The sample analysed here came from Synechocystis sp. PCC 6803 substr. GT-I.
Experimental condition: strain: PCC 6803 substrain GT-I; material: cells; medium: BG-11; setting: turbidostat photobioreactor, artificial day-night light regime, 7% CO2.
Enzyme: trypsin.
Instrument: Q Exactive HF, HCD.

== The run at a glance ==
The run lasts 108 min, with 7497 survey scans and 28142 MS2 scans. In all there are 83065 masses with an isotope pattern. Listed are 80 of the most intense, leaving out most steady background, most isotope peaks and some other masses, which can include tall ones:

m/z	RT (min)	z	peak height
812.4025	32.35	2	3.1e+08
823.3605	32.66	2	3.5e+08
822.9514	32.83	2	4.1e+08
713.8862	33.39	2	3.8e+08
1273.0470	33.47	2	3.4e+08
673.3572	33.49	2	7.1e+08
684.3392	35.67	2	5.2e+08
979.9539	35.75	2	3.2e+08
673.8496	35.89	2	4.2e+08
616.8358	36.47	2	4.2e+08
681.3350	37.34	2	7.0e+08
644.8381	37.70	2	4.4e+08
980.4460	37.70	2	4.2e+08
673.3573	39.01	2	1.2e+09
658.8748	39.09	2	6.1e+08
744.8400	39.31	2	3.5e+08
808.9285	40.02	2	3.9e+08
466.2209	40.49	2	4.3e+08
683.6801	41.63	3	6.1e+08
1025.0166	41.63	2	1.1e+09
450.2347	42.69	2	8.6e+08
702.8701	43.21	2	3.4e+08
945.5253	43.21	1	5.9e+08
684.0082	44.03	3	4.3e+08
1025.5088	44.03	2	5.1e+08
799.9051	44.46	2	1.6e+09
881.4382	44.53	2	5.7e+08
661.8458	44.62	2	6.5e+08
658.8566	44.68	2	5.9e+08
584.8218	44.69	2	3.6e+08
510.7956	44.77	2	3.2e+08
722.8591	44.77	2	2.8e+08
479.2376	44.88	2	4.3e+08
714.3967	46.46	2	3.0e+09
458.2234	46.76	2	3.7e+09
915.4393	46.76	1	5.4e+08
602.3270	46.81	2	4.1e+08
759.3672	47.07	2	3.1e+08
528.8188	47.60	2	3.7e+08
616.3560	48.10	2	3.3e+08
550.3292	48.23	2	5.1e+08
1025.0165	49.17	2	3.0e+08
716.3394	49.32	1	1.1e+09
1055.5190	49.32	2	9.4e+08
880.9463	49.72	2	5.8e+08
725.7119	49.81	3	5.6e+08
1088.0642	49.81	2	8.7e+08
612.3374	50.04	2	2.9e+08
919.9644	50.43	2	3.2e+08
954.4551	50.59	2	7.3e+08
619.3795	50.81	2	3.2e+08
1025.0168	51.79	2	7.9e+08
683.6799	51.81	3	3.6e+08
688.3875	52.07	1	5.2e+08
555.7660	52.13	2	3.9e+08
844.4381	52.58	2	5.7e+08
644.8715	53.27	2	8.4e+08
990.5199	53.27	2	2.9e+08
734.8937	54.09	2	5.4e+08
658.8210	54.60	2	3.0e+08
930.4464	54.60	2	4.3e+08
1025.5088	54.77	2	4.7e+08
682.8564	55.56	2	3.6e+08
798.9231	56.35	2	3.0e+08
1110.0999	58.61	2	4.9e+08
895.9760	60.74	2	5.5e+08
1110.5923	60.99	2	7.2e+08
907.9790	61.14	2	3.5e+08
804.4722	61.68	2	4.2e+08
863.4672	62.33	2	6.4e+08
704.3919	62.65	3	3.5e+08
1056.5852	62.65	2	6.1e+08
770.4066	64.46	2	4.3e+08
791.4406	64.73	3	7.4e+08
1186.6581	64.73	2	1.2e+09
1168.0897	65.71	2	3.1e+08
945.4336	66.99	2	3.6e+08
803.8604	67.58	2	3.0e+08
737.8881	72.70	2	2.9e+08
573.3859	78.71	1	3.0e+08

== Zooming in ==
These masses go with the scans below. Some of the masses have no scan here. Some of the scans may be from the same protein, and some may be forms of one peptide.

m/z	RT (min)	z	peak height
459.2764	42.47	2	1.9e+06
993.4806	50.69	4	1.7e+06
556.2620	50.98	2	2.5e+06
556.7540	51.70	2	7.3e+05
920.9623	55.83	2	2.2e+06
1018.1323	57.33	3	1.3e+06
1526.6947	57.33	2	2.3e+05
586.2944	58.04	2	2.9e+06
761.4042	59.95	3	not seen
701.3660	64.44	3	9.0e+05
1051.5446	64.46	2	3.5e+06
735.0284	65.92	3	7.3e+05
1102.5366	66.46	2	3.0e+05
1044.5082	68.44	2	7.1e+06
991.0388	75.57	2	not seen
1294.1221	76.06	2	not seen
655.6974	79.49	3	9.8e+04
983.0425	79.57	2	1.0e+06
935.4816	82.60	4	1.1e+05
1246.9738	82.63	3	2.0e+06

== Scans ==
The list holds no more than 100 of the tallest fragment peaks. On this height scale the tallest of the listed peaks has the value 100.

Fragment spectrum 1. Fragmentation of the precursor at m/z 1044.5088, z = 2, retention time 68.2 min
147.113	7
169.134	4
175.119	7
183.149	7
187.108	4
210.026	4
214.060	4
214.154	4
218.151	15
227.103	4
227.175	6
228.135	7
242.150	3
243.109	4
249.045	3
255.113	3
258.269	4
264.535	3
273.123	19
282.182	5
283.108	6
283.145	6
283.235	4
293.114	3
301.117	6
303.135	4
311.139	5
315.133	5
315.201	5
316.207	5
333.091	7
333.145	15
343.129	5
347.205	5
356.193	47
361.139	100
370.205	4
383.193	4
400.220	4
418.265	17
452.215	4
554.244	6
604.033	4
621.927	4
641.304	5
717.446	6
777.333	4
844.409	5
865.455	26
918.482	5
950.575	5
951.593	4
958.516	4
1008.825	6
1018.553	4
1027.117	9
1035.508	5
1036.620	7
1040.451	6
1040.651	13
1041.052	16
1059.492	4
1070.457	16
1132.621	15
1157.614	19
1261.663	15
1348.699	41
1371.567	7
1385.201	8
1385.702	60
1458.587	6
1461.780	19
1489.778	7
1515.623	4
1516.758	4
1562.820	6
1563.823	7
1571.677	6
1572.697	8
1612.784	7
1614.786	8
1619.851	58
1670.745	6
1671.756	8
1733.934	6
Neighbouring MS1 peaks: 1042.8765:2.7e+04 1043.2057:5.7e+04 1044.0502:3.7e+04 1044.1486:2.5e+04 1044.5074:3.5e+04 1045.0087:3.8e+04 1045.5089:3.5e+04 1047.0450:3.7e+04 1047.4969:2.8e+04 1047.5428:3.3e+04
Fragment assignments:
147.113 → y1
218.151 → y2
418.265 → y4
717.446 → y7
1018.553 → y9
641.304 → b5
1070.457 → b9
1371.567 → b11
1458.587 → b12
1571.677 → b13
1670.745 → b14
777.333 → b13-H2O++
1035.508 → p-H2O++
1671.756 → b14 13C
Peptide call: C[Pyro-carbamidomethyl]RDLLNAEDWDSLVSLAK
ID confidence: very low
Source protein: Methionine synthase (metH, Q55786), if the peptide is right

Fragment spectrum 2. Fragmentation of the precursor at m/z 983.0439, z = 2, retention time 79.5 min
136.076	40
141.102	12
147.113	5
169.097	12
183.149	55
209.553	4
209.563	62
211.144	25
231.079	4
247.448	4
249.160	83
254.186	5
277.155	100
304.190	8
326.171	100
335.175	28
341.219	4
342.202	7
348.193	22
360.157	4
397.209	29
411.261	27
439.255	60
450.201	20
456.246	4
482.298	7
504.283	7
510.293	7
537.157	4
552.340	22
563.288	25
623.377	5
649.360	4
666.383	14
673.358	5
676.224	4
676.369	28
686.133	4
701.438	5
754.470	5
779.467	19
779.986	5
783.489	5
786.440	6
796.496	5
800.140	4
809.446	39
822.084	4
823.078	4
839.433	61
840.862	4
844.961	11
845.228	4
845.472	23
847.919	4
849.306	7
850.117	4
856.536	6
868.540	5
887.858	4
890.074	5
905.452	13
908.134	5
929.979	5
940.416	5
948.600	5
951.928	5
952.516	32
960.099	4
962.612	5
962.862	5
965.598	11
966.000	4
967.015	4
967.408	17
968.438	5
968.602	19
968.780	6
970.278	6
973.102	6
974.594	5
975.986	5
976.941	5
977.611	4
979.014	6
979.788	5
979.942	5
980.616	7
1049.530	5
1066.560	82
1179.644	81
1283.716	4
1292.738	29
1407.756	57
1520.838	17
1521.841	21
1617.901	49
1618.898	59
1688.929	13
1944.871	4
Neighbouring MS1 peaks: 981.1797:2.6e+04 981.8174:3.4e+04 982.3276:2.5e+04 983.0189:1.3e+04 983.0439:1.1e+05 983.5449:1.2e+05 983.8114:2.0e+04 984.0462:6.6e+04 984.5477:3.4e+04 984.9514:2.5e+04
Fragment assignments:
147.113 → y1
335.175 → y3
450.201 → y4
563.288 → y5
676.369 → y6
839.433 → y7
952.516 → y8
1066.560 → y9
1179.644 → y10
1292.738 → y11
1407.756 → y12
1520.838 → y13
1617.901 → y14
809.446 → y14++
1688.929 → y15
844.961 → y15++
277.155 → b2
348.193 → b3
673.358 → b6
786.440 → b7
1049.530 → y9-NH3
249.160 → a2
141.102 → internal AP-CO
169.097 → internal AP
183.149 → internal PL-CO
211.144 → internal PL
326.171 → internal PLD
341.219 → internal IIN
342.202 → internal LDI
397.209 → internal APLD
439.255 → internal PLDI
456.246 → internal DIIN
504.283 → internal INIY
552.340 → internal PLDII
666.383 → internal PLDIIN
136.076 → imm Y
1521.841 → y13 13C
1618.898 → y14 13C
Peptide call: LYAPLDIINIYLLDGMK
ID confidence: very high
Source protein: Methionine synthase (metH, Q55786)

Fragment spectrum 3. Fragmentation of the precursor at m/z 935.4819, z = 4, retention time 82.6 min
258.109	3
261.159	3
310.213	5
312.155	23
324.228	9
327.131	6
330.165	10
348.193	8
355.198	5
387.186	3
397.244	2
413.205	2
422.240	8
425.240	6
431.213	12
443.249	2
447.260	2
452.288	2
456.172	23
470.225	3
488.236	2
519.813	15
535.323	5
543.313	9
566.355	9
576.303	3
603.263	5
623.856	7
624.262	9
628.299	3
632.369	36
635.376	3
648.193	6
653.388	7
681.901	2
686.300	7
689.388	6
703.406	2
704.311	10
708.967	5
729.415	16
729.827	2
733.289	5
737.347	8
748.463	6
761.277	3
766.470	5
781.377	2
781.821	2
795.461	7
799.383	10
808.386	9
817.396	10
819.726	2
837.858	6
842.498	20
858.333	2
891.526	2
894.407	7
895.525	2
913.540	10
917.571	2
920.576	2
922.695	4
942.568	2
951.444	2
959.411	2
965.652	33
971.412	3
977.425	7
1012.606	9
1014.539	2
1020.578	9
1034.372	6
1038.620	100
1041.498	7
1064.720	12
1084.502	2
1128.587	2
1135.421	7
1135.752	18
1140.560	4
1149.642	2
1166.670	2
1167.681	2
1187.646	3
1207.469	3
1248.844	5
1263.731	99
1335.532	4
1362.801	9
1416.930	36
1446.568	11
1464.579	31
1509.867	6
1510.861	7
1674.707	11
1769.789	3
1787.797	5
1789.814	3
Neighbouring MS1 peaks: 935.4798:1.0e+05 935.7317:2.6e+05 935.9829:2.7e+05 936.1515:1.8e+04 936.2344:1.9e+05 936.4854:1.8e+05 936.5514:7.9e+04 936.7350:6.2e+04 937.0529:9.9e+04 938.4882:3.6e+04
Fragment assignments:
543.313 → y5
729.415 → y7
842.498 → y8
1038.620 → y10
519.813 → y10++
1166.670 → y11
1263.731 → y12
632.369 → y12++
1362.801 → y13
681.901 → y13++
1509.867 → y14
330.165 → b3
431.213 → b4
488.236 → b5
603.263 → b6
704.311 → b7
817.396 → b8
977.425 → b9
1207.469 → b11
1335.532 → b12
1464.579 → b13
1674.707 → b15
1787.797 → b16
355.198 → y3-H2O
1149.642 → y11-NH3
623.856 → y12-NH3++
312.155 → b3-H2O
413.205 → b4-H2O
470.225 → b5-H2O
686.300 → b7-H2O
799.383 → b8-H2O
959.411 → b9-H2O
1446.568 → b13-H2O
1769.789 → b16-H2O
258.109 → internal QE
261.159 → internal LF
310.213 → internal PVI
324.228 → internal PII
348.193 → internal SLF
387.186 → internal LTGD
397.244 → internal PVIS
422.240 → internal VPQP
443.249 → internal ILES
447.260 → internal SLFV
535.323 → internal PQPVI
566.355 → internal PIILE
653.388 → internal PIILES
1167.681 → y11 13C
1510.861 → y14 13C
Peptide call: DTLTGDTLC[Carbamidomethyl]DDQEPIILESLFVPQPVISVAVEPK
ID confidence: very high
Source protein: Elongation factor G 2 (fusB, P74228)

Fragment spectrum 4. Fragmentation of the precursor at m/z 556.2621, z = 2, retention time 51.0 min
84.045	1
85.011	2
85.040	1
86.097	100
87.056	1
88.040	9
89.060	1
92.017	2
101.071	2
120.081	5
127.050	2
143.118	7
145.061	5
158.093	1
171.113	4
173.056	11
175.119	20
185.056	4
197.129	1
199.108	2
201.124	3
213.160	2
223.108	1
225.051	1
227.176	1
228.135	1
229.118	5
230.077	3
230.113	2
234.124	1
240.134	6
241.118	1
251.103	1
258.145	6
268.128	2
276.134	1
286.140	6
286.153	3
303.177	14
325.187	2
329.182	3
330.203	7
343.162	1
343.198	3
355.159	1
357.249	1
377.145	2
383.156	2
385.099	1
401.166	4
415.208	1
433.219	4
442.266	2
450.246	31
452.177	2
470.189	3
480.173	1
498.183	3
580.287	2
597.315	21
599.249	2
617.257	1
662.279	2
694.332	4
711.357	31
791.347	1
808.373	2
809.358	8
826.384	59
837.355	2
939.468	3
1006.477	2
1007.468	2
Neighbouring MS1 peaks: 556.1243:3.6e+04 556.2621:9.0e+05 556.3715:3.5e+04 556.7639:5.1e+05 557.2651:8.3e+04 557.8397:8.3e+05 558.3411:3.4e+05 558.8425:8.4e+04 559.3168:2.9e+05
Fragment assignments:
175.119 → y1
303.177 → y2
450.246 → y3
597.315 → y4
711.357 → y5
826.384 → y6
939.468 → y7
173.056 → b2
286.140 → b3
401.166 → b4
662.279 → b6
158.093 → y1-NH3
286.153 → y2-NH3
433.219 → y3-NH3
580.287 → y4-NH3
694.332 → y5-NH3
808.373 → y6-H2O
268.128 → b3-H2O
383.156 → b4-H2O
498.183 → b5-NH3
88.040 → a1
145.061 → a2
258.145 → a3
143.118 → internal GL-CO
171.113 → internal GL
201.124 → internal LD-CO
229.118 → internal LD
230.077 → internal DN
276.134 → internal FQ
343.162 → internal LDN
377.145 → internal DNF
84.045 → imm Q-NH3
86.097 → imm L/I
87.056 → imm N
101.071 → imm Q
120.081 → imm F
Peptide call: DGLDNFFQR
ID confidence: very high
Source protein: Slr0645 protein (slr0645, Q55727)

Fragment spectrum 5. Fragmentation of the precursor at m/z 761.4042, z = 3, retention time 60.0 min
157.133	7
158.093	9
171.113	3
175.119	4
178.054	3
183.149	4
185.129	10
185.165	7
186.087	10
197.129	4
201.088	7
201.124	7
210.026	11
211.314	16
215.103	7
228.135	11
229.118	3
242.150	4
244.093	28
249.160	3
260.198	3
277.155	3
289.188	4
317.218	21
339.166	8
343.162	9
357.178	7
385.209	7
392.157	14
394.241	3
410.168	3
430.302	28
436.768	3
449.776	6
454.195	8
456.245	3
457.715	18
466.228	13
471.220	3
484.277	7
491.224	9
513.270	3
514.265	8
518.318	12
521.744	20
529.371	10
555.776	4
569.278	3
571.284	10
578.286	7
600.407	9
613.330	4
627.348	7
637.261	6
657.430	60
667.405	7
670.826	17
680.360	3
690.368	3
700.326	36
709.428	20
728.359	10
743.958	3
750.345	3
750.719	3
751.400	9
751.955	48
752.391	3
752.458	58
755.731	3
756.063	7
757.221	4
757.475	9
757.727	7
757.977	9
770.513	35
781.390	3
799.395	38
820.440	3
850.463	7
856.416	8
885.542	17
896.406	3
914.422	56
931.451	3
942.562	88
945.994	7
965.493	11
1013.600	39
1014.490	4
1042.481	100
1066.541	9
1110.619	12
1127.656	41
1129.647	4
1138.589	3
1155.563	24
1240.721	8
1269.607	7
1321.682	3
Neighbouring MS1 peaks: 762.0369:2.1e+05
Fragment assignments:
260.198 → y2
317.218 → y3
430.302 → y4
529.371 → y5
600.407 → y6
657.430 → y7
770.513 → y8
885.542 → y9
942.562 → y10
1013.600 → y11
1240.721 → y13
571.284 → b5
700.326 → b6
799.395 → b7
914.422 → b8
457.715 → b8++
1042.481 → b9
521.744 → b9++
1155.563 → b10
578.286 → b10++
1269.607 → b11
670.826 → b12++
1110.619 → y12-NH3
781.390 → b7-H2O
896.406 → b8-H2O
569.278 → b10-H2O++
1014.490 → a9
755.731 → p-NH3+++
158.093 → internal NA-CO
171.113 → internal LG
186.087 → internal NA
201.124 → internal EV-CO
215.103 → internal VD
228.135 → internal LN
229.118 → internal EV
242.150 → internal QL
244.093 → internal DQ
343.162 → internal VDQ
357.178 → internal DQL
456.245 → internal VDQL
471.220 → internal DQLN
514.265 → internal DRIE
756.063 → p-NH3+++ 13C
Peptide call: ADDRIEVDQLNAGDLGAVLGLK
ID confidence: very high
Source protein: Elongation factor G 2 (fusB, P74228)
Probable second peptide in the scan: LAEAVAEDFSNATDVADYLAAK, 3+, precursor 762.04. Ions: b2 185.129, y3 289.188, b4 385.209, b5 484.277, y6 680.360, y7 751.400, y8 850.463, y9 965.493, y10 1066.541

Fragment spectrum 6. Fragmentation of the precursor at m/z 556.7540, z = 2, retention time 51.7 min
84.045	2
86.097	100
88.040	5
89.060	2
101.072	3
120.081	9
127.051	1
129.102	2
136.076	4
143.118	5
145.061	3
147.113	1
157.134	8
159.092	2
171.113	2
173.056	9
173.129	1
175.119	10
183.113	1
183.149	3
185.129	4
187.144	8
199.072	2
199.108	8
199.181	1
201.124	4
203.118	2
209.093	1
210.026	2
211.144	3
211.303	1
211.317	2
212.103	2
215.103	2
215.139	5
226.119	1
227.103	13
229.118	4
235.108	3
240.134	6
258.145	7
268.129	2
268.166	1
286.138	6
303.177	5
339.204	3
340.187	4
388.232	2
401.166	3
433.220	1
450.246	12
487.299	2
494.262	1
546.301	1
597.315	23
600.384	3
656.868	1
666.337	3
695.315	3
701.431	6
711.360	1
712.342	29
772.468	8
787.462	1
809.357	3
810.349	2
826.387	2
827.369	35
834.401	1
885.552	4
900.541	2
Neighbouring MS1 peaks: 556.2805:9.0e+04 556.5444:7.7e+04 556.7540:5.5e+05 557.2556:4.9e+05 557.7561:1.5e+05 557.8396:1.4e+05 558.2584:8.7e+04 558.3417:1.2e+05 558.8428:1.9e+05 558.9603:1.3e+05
Compared with scan 4, this peptide measures about 0.98 Da heavier. Shared peaks include scan 4's b2, b3, b4, y1, y2, y3 and y4. Shifted by that mass: scan 4's y5 to 712.342, y6 to 827.369.
Fragment assignments:
175.119 → y1
303.177 → y2
450.246 → y3
597.315 → y4
712.342 → y5
827.369 → y6
173.056 → b2
286.138 → b3
401.166 → b4
433.220 → y3-NH3
695.315 → y5-NH3
809.357 → y6-H2O
810.349 → y6-NH3
268.129 → b3-H2O
88.040 → a1
145.061 → a2
258.145 → a3
143.118 → internal GL-CO
171.113 → internal GL
201.124 → internal LD-CO
229.118 → internal LD
84.045 → imm Q-NH3
86.097 → imm L/I
101.072 → imm Q
120.081 → imm F
Peptide call: DGLDN[Deamidated]FFQR
ID confidence: very high
Source protein: Slr0645 protein (slr0645, Q55727)

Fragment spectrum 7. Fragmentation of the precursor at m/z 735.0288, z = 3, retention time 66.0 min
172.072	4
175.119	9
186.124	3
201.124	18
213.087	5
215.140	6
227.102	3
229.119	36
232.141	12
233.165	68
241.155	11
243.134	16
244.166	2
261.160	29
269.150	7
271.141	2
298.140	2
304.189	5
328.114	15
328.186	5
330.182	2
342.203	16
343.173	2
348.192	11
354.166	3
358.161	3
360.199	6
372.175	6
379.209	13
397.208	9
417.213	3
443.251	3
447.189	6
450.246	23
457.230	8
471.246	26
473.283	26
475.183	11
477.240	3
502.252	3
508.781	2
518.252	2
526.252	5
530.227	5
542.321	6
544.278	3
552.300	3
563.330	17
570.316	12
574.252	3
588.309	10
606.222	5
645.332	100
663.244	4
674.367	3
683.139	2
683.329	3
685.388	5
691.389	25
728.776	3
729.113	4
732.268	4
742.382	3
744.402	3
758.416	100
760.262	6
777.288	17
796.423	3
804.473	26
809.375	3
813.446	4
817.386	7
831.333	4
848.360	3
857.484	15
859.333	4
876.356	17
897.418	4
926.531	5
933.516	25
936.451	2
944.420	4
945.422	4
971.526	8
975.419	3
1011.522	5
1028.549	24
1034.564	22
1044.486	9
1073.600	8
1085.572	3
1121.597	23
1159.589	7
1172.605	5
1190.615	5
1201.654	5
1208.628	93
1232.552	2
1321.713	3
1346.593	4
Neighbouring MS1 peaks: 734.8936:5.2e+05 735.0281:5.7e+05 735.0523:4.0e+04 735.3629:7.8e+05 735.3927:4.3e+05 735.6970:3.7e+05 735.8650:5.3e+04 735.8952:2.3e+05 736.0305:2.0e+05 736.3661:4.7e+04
Fragment assignments:
175.119 → y1
360.199 → y3
473.283 → y4
588.309 → y5
645.332 → y6
758.416 → y7
857.484 → y8
971.526 → y9
1028.549 → y10
1159.589 → y11
817.386 → y15++
229.119 → b2
342.203 → b3
471.246 → b4
570.316 → b5
897.418 → b8
1044.486 → b9
1232.552 → b11
1346.593 → b12
343.173 → y3-NH3
1011.522 → y10-NH3
552.300 → b5-H2O
201.124 → a2
443.251 → a4
542.321 → a5
271.141 → internal GNV
328.114 → internal PDD
354.166 → internal EIE-H2O
372.175 → internal EIE
475.183 → internal PDDF
606.222 → internal PDDFM
663.244 → internal PDDFMG
Peptide call: VEIEVPDDFMGNVIGDLNAR
ID confidence: very high
Source protein: Elongation factor G 2 (fusB, P74228)
Probable second peptide in the scan: FLSSTELQIAFGR, 2+, precursor 734.89. Ions: y2 232.141, b2 261.160, b3 348.192, y3 379.209, y4 450.246, y5 563.330, y6 691.389, y7 804.473, y8 933.516, y9 1034.564, y10 1121.597, y11 1208.628, y12 1321.713

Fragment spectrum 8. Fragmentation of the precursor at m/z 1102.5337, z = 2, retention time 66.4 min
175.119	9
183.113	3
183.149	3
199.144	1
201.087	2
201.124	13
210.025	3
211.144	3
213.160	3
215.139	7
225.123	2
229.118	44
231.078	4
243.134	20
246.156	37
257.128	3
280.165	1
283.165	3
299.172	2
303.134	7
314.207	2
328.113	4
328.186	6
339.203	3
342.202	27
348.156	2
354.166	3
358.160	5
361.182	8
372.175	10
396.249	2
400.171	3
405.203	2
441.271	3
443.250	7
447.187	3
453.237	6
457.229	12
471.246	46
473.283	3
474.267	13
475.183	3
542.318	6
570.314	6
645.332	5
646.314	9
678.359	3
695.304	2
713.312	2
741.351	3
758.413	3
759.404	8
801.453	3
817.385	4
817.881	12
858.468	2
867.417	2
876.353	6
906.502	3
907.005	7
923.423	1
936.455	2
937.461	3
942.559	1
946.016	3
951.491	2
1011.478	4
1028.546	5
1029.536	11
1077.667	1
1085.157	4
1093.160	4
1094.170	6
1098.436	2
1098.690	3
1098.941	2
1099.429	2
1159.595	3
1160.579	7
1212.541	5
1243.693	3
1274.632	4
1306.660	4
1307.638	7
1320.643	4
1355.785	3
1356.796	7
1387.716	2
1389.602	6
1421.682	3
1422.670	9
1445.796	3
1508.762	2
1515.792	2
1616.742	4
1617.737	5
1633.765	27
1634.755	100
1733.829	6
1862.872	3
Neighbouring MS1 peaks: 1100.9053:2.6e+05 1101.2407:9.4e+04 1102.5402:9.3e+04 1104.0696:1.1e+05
Against scan 7, this peptide measures about 0.99 Da heavier. Recurring here: scan 7's b2, b3, b4, b5 and y1. Shifted by that mass: scan 7's y3 to 361.182, y4 to 474.267, y6 to 646.314, y7 to 759.404, y8 to 858.468.
Fragment assignments:
175.119 → y1
246.156 → y2
361.182 → y3
474.267 → y4
646.314 → y6
759.404 → y7
858.468 → y8
1029.536 → y10
1160.579 → y11
1307.638 → y12
1422.670 → y13
1634.755 → y15
817.881 → y15++
1733.829 → y16
867.417 → y16++
1862.872 → y17
229.118 → b2
342.202 → b3
471.246 → b4
570.314 → b5
1616.742 → y15-H2O
1617.737 → y15-NH3
923.423 → y17-NH3++
453.237 → b4-H2O
201.124 → a2
314.207 → a3
443.250 → a4
542.318 → a5
213.160 → internal VI
215.139 → internal EI-CO
225.123 → internal EI-H2O
243.134 → internal EI
328.113 → internal PDD
354.166 → internal EIE-H2O
372.175 → internal EIE
475.183 → internal PDDF
Peptide call: VEIEVPDDFMGNVIGDLN[Deamidated]AR
ID confidence: very high
Source protein: Elongation factor G 2 (fusB, P74228)

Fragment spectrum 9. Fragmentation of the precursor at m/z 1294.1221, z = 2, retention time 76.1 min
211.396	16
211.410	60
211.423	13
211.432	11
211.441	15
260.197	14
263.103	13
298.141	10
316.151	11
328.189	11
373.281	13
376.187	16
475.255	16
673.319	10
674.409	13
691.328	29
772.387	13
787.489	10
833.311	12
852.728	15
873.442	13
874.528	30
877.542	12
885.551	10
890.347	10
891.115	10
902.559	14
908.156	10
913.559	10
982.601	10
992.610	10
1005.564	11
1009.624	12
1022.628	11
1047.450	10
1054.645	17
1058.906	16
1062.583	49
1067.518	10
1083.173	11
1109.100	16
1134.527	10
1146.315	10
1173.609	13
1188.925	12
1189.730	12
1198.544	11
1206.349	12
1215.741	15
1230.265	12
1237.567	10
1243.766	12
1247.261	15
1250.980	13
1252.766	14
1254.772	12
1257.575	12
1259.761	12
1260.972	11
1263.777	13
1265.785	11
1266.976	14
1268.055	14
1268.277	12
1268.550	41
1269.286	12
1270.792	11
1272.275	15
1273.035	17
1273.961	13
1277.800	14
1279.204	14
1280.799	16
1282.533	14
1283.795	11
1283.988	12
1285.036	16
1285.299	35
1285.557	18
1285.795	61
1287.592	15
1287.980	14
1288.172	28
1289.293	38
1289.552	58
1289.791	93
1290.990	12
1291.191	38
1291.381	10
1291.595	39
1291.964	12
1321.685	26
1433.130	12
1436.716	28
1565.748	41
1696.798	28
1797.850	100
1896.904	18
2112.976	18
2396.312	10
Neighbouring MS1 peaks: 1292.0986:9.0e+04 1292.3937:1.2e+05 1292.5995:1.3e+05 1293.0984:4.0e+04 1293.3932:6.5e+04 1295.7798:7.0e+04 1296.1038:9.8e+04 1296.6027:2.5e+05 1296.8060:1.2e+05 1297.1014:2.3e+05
Fragment assignments:
260.197 → y2
373.281 → y3
674.409 → y6
787.489 → y7
874.528 → y8
1005.564 → y9
1062.583 → y10
1321.685 → y12
1436.716 → y13
1565.748 → y14
1696.798 → y15
1797.850 → y16
1896.904 → y17
2112.976 → y19
263.103 → b2
376.187 → b3
475.255 → b4
691.328 → b6
1173.609 → y11-NH3
673.319 → b6-H2O
772.387 → b7-H2O
873.442 → b8-H2O
298.141 → internal VDT-H2O
316.151 → internal VDT
328.189 → internal DIV
Peptide call: FDIVDTVTMEDMQGMSLSDVLLK
ID confidence: very high
Source protein: Slr0645 protein (slr0645, Q55727)

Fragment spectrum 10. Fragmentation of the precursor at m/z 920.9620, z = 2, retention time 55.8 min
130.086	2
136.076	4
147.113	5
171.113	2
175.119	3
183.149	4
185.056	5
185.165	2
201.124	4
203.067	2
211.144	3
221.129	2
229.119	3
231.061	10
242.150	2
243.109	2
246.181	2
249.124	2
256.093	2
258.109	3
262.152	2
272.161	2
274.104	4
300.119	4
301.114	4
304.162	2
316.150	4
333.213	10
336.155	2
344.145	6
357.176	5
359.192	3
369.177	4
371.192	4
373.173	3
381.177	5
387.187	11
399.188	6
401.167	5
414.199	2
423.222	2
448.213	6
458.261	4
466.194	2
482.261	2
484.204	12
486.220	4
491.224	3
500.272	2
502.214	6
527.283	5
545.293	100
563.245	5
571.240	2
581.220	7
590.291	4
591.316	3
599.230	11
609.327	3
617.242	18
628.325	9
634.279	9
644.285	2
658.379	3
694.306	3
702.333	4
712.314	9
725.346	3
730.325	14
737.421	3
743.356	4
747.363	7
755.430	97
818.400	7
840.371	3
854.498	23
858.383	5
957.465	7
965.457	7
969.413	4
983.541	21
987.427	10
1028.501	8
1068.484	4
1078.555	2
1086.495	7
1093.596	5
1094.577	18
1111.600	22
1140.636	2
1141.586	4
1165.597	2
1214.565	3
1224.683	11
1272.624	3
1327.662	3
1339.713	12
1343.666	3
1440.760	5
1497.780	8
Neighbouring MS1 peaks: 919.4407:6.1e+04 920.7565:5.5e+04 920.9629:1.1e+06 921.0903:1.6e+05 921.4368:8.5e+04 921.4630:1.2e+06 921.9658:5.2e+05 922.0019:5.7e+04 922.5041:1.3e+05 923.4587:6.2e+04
Fragment assignments:
147.113 → y1
246.181 → y2
333.213 → y3
545.293 → y5
658.379 → y6
755.430 → y7
854.498 → y8
983.541 → y9
1111.600 → y10
1224.683 → y11
1339.713 → y12
1440.760 → y13
1497.780 → y14
231.061 → b2
344.145 → b3
401.167 → b4
502.214 → b5
617.242 → b6
730.325 → b7
858.383 → b8
987.427 → b9
1086.495 → b10
130.086 → y1-NH3
527.283 → y5-H2O
737.421 → y7-H2O
1093.596 → y10-H2O
1094.577 → y10-NH3
484.204 → b5-H2O
599.230 → b6-H2O
712.314 → b7-H2O
840.371 → b8-H2O
969.413 → b9-H2O
1068.484 → b10-H2O
203.067 → a2
316.150 → a3
373.173 → a4
702.333 → a7
171.113 → internal LG
183.149 → internal PI-CO
201.124 → internal DL-CO
211.144 → internal PI
229.119 → internal DL
242.150 → internal IQ
256.093 → internal GTD-H2O
258.109 → internal QE
272.161 → internal LGT
274.104 → internal GTD
300.119 → internal PDS
357.176 → internal DIQ
371.192 → internal IQE
387.187 → internal DLGT
399.188 → internal PDSV
423.222 → internal PIPD
486.220 → internal DIQE
609.327 → internal PIPDSV
Peptide call: N[Deamidated]DLGTDIQEVPIPDSVK
ID confidence: very high
Source protein: Elongation factor G 2 (fusB, P74228)

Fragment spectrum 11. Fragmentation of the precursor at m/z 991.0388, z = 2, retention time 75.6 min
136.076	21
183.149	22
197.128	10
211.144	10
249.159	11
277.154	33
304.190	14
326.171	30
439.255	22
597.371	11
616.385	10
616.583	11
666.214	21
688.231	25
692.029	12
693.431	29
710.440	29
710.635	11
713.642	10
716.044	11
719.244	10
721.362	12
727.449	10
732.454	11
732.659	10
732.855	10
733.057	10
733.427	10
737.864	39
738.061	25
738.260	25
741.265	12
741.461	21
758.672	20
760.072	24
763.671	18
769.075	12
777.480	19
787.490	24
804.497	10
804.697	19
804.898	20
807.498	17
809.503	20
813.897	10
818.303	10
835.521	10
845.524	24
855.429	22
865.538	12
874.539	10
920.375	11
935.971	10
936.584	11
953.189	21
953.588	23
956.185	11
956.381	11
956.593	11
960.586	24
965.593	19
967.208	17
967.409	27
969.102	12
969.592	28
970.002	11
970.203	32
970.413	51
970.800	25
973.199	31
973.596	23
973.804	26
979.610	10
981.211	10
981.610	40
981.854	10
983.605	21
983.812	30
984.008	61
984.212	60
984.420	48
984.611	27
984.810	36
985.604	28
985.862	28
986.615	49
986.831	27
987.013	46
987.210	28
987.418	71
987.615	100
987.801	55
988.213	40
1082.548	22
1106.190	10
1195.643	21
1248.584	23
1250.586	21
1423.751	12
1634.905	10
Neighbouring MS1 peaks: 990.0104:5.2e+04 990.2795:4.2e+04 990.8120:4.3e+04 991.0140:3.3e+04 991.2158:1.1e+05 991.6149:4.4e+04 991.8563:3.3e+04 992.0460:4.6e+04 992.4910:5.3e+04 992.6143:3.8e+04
Relative to scan 2, this peptide measures about 15.99 Da heavier. Recurring here: that scan's b2. Moved by the same mass: scan 2's y7 to 855.429, y9 to 1082.548, y10 to 1195.643, y12 to 1423.751.
Fragment assignments:
855.429 → y7
1082.548 → y9
1195.643 → y10
1423.751 → y12
277.154 → b2
249.159 → a2
136.076 → imm Y
Peptide call: LYAPLDIINIYLLDGM[Oxidation]K
ID confidence: high
Source protein: Methionine synthase (metH, Q55786)

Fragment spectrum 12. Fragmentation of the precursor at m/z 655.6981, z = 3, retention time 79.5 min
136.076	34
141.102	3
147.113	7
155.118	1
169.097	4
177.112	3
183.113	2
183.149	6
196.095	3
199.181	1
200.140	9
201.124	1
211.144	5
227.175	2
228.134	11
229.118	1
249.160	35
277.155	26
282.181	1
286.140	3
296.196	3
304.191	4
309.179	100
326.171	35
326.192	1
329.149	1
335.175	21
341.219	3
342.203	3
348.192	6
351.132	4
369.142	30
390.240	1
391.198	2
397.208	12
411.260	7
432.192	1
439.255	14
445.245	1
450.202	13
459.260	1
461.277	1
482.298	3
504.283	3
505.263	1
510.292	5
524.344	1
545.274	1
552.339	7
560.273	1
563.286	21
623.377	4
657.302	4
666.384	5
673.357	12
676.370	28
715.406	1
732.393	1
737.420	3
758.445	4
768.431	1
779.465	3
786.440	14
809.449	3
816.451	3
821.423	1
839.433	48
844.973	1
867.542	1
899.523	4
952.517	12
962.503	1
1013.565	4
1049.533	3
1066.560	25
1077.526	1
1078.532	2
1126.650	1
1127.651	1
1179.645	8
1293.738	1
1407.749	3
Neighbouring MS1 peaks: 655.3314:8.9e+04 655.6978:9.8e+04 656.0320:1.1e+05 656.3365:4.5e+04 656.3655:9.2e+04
The same neutral mass as scan 2, at another charge and at about the same time. Shared peaks include that scan's y6, y7, y8, y9, y10, y12, y14++ and y15++.
Fragment assignments:
147.113 → y1
335.175 → y3
450.202 → y4
563.286 → y5
676.370 → y6
839.433 → y7
952.517 → y8
1066.560 → y9
1179.645 → y10
1407.749 → y12
809.449 → y14++
844.973 → y15++
277.155 → b2
348.192 → b3
445.245 → b4
673.357 → b6
786.440 → b7
899.523 → b8
1013.565 → b9
1126.650 → b10
432.192 → y4-H2O
545.274 → y5-H2O
821.423 → y7-H2O
1049.533 → y9-NH3
768.431 → b7-H2O
249.160 → a2
758.445 → a7
141.102 → internal AP-CO
169.097 → internal AP
183.149 → internal PL-CO
199.181 → internal II-CO
200.140 → internal IN-CO
201.124 → internal LD-CO
211.144 → internal PL
227.175 → internal II
228.134 → internal IN
229.118 → internal LD
282.181 → internal APL
286.140 → internal LDG
326.171 → internal PLD
341.219 → internal IIN
342.203 → internal LDI
390.240 → internal IYL
391.198 → internal NIY
397.208 → internal APLD
439.255 → internal PLDI
504.283 → internal INIY
505.263 → internal YLLD
552.339 → internal PLDII
666.384 → internal PLDIIN
136.076 → imm Y
1127.651 → b10 13C
Peptide call: LYAPLDIINIYLLDGMK
ID confidence: very high
Source protein: Methionine synthase (metH, Q55786)

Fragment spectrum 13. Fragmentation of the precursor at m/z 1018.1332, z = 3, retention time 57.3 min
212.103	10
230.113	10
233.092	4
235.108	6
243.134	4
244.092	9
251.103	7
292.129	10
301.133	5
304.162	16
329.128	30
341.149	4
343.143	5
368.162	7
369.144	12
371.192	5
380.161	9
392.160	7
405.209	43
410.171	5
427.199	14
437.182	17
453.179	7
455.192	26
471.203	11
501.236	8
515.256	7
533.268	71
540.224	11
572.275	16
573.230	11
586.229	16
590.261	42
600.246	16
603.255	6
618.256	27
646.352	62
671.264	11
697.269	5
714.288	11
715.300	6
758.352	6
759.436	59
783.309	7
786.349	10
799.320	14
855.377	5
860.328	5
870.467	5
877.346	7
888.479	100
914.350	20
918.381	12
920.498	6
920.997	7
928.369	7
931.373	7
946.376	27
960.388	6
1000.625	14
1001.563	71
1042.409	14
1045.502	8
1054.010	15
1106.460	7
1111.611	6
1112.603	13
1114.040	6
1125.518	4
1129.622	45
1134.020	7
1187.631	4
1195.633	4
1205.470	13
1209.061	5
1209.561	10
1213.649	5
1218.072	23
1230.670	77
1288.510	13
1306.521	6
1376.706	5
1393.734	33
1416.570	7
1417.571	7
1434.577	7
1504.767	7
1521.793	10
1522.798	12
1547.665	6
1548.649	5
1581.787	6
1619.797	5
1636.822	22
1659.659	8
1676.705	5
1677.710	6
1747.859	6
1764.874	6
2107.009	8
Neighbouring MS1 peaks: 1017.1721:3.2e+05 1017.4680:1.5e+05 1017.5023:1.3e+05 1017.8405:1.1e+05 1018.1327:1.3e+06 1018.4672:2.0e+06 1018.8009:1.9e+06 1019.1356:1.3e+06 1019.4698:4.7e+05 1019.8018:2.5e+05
Fragment assignments:
304.162 → y2
405.209 → y3
533.268 → y4
646.352 → y5
759.436 → y6
888.479 → y7
1001.563 → y8
1129.622 → y9
1230.670 → y10
1393.734 → y11
1521.793 → y12
1636.822 → y13
1764.874 → y14
2107.009 → y17
1054.010 → y17++
1134.020 → y18++
1218.072 → y20++
251.103 → b2
455.192 → b4
618.256 → b5
786.349 → b7
946.376 → b8
1288.510 → b11
1416.570 → b12
1659.659 → b14
515.256 → y4-H2O
870.467 → y7-H2O
1111.611 → y9-H2O
1112.603 → y9-NH3
1213.649 → y10-NH3
1376.706 → y11-NH3
1504.767 → y12-NH3
1619.797 → y13-NH3
1747.859 → y14-NH3
1045.502 → y17-NH3++
1125.518 → y18-NH3++
1209.061 → y20-H2O++
1209.561 → y20-NH3++
233.092 → b2-H2O
380.161 → b3-H2O
437.182 → b4-H2O
600.246 → b5-H2O
928.369 → b8-H2O
427.199 → a4
590.261 → a5
758.352 → a7
918.381 → a8
212.103 → internal PN
230.113 → internal TQ
235.108 → internal SF
243.134 → internal LE
244.092 → internal QD
292.129 → internal QY
329.128 → internal PAC[Carbamidomethyl]
343.143 → internal PNM
368.162 → internal FGY
371.192 → internal QLE
471.203 → internal PNMQ
540.224 → internal PAC[Carbamidomethyl]PN
586.229 → internal PNMQD
671.264 → internal PAC[Carbamidomethyl]PNM
714.288 → internal PNMQDQ
1417.571 → b12 13C
1522.798 → y12 13C
Peptide call: YSFGYPAC[Carbamidomethyl]PNMQDQYTQLELLQTER
ID confidence: very high
Source protein: Methionine synthase (metH, Q55786)

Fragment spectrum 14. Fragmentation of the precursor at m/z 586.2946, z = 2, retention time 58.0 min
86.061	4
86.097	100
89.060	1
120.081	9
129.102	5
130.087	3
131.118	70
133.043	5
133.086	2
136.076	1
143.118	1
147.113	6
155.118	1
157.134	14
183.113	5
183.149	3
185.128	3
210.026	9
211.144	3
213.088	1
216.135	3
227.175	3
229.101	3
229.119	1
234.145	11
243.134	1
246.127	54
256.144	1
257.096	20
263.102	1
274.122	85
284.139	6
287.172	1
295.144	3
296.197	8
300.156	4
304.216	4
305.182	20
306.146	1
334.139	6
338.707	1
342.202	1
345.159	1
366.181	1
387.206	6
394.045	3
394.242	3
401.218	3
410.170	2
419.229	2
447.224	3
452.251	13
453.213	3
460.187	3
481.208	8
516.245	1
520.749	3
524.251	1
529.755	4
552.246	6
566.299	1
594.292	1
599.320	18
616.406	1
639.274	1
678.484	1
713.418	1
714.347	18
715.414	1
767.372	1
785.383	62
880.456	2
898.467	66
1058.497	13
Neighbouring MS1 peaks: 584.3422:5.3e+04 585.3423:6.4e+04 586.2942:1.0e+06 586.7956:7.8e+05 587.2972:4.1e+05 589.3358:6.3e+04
Fragment assignments:
147.113 → y1
234.145 → y2
305.182 → y3
452.251 → y4
599.320 → y5
714.347 → y6
785.383 → y7
898.467 → y8
1058.497 → y9
529.755 → y9++
274.122 → b2
387.206 → b3
129.102 → y1-H2O
130.087 → y1-NH3
216.135 → y2-H2O
287.172 → y3-H2O
767.372 → y7-H2O
880.456 → y8-H2O
520.749 → y9-H2O++
246.127 → a2
157.134 → internal IA-CO
185.128 → internal IA
263.102 → internal DF
295.144 → internal FF
300.156 → internal IAD
306.146 → internal FAS
334.139 → internal ADF
345.159 → internal C[Carbamidomethyl]IA
366.181 → internal FFA
410.170 → internal DFF
447.224 → internal IADF
453.213 → internal FFAS
460.187 → internal C[Carbamidomethyl]IAD
481.208 → internal ADFF
86.097 → imm L/I
120.081 → imm F
133.043 → imm C(cam)
Peptide call: LC[Carbamidomethyl]IADFFASK
ID confidence: very high
Source protein: Methionine synthase (metH, Q55786)

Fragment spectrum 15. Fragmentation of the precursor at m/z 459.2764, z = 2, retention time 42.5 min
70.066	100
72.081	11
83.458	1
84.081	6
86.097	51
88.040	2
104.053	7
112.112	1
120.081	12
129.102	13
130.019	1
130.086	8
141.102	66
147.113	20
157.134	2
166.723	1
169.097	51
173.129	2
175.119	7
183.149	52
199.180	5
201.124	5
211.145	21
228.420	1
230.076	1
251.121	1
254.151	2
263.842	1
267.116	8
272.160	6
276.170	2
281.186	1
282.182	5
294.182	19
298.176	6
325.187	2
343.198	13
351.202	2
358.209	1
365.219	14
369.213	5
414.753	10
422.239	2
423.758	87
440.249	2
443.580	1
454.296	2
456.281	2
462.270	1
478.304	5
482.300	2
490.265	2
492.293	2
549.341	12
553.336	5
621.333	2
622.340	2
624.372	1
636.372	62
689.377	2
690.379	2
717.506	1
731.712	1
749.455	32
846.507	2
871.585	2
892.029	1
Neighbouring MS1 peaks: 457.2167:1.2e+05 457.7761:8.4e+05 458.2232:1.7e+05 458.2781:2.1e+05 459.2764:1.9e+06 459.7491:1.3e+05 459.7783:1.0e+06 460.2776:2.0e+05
Fragment assignments:
147.113 → y1
294.182 → y2
365.219 → y3
478.304 → y4
549.341 → y5
636.372 → y6
749.455 → y7
846.507 → y8
423.758 → y8++
169.097 → b2
282.182 → b3
369.213 → b4
440.249 → b5
553.336 → b6
624.372 → b7
129.102 → y1-H2O
130.086 → y1-NH3
276.170 → y2-H2O
414.753 → y8-H2O++
351.202 → b4-H2O
422.239 → b5-H2O
141.102 → a2
173.129 → internal LS-CO
183.149 → internal PL-CO
201.124 → internal LS
211.145 → internal PL
254.151 → internal LSA-H2O
272.160 → internal LSA
298.176 → internal PLS
343.198 → internal SALA
482.300 → internal PLSAL
70.066 → imm P
84.081 → imm K-NH3
86.097 → imm L/I
120.081 → imm F
Peptide call: APLSALAFK
ID confidence: very high
Source protein: Elongation factor G 2 (fusB, P74228)

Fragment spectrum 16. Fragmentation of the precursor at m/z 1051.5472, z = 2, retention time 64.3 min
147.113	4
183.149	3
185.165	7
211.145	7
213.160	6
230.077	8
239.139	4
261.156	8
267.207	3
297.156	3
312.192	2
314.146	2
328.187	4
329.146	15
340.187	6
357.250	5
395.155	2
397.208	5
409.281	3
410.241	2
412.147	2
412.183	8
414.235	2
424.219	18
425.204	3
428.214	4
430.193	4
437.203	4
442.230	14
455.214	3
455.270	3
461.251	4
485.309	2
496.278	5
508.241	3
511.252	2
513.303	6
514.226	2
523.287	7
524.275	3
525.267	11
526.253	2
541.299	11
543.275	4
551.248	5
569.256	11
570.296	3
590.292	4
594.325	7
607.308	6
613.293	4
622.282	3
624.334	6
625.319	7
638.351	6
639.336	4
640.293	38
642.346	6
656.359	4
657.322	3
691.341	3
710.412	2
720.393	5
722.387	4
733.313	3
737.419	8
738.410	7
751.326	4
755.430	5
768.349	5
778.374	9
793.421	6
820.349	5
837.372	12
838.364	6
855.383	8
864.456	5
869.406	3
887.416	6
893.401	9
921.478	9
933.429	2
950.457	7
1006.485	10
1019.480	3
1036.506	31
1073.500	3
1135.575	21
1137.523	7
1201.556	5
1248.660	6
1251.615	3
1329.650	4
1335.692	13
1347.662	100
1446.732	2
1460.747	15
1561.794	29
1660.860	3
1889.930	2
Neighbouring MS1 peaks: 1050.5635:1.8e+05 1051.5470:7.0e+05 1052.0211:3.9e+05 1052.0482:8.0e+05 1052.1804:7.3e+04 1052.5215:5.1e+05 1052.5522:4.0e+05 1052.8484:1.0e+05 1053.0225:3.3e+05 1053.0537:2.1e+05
Fragment assignments:
147.113 → y1
461.251 → y3
590.292 → y4
691.341 → y5
778.374 → y6
893.401 → y7
1006.485 → y8
1137.523 → y9
1347.662 → y11
1460.747 → y12
1561.794 → y13
1660.860 → y14
1889.930 → y16
213.160 → b2
328.187 → b3
442.230 → b4
541.299 → b5
642.346 → b6
755.430 → b7
1329.650 → y11-H2O
424.219 → b4-H2O
425.204 → b4-NH3
523.287 → b5-H2O
524.275 → b5-NH3
624.334 → b6-H2O
625.319 → b6-NH3
737.419 → b7-H2O
738.410 → b7-NH3
185.165 → a2
414.235 → a4
513.303 → a5
183.149 → internal LP-CO
211.145 → internal LP
230.077 → internal N[Deamidated]N
312.192 → internal TLP
329.146 → internal VN[Deamidated]N
428.214 → internal VN[Deamidated]NV
430.193 → internal N[Deamidated]NVT
455.270 → internal LPLM
570.296 → internal PLMLD
Peptide call: LVN[Deamidated]NVTLPLMLDSTEWQK
ID confidence: high
Source protein: Methionine synthase (metH, Q55786)

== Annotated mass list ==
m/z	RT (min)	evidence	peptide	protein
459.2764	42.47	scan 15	APLSALAFK	fusB
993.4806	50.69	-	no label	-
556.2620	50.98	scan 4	DGLDNFFQR	Slr0645 protein (Q55727)
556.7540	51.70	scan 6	DGLDN[Deamidated]FFQR	Slr0645 protein (Q55727)
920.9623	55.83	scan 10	N[Deamidated]DLGTDIQEVPIPDSVK	fusB
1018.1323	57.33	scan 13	YSFGYPAC[Carbamidomethyl]PNMQDQYTQLELLQTER	metH
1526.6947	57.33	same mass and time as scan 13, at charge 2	YSFGYPAC[Carbamidomethyl]PNMQDQYTQLELLQTER	metH
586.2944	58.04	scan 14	LC[Carbamidomethyl]IADFFASK	metH
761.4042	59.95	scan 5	ADDRIEVDQLNAGDLGAVLGLK	fusB
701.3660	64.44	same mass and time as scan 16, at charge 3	LVN[Deamidated]NVTLPLMLDSTEWQK	metH
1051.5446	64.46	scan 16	LVN[Deamidated]NVTLPLMLDSTEWQK	metH
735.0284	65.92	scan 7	VEIEVPDDFMGNVIGDLNAR	fusB
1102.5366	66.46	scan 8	VEIEVPDDFMGNVIGDLN[Deamidated]AR	fusB
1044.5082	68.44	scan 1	C[Pyro-carbamidomethyl]RDLLNAEDWDSLVSLAK (only a guess)	metH, if the peptide is right
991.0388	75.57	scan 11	LYAPLDIINIYLLDGM[Oxidation]K	metH
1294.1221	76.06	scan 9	FDIVDTVTMEDMQGMSLSDVLLK	Slr0645 protein (Q55727)
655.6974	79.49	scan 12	LYAPLDIINIYLLDGMK	metH
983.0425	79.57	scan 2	LYAPLDIINIYLLDGMK	metH
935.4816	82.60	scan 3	DTLTGDTLC[Carbamidomethyl]DDQEPIILESLFVPQPVISVAVEPK	fusB
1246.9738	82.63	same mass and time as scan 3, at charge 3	DTLTGDTLC[Carbamidomethyl]DDQEPIILESLFVPQPVISVAVEPK	fusB

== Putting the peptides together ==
- Scans 2, 11, 12, 13, 14 and 16: 4 peptides of Methionine synthase (metH, Q55786). These scans cover residues 404-421, 664-680, 1046-1055 and 1139-1163 of its 1195 residues. Scan 1 may belong here too.
- Scans 3, 5, 7, 8, 10 and 15: 5 peptides of Elongation factor G 2 (fusB, P74228). These scans cover residues 188-204, 305-313, 357-412 and 604-623 of its 691 residues.
- Scans 4, 6 and 9: 2 peptides of Slr0645 protein (slr0645, Q55727). These scans cover residues 97-105 and 180-202 of its 206 residues.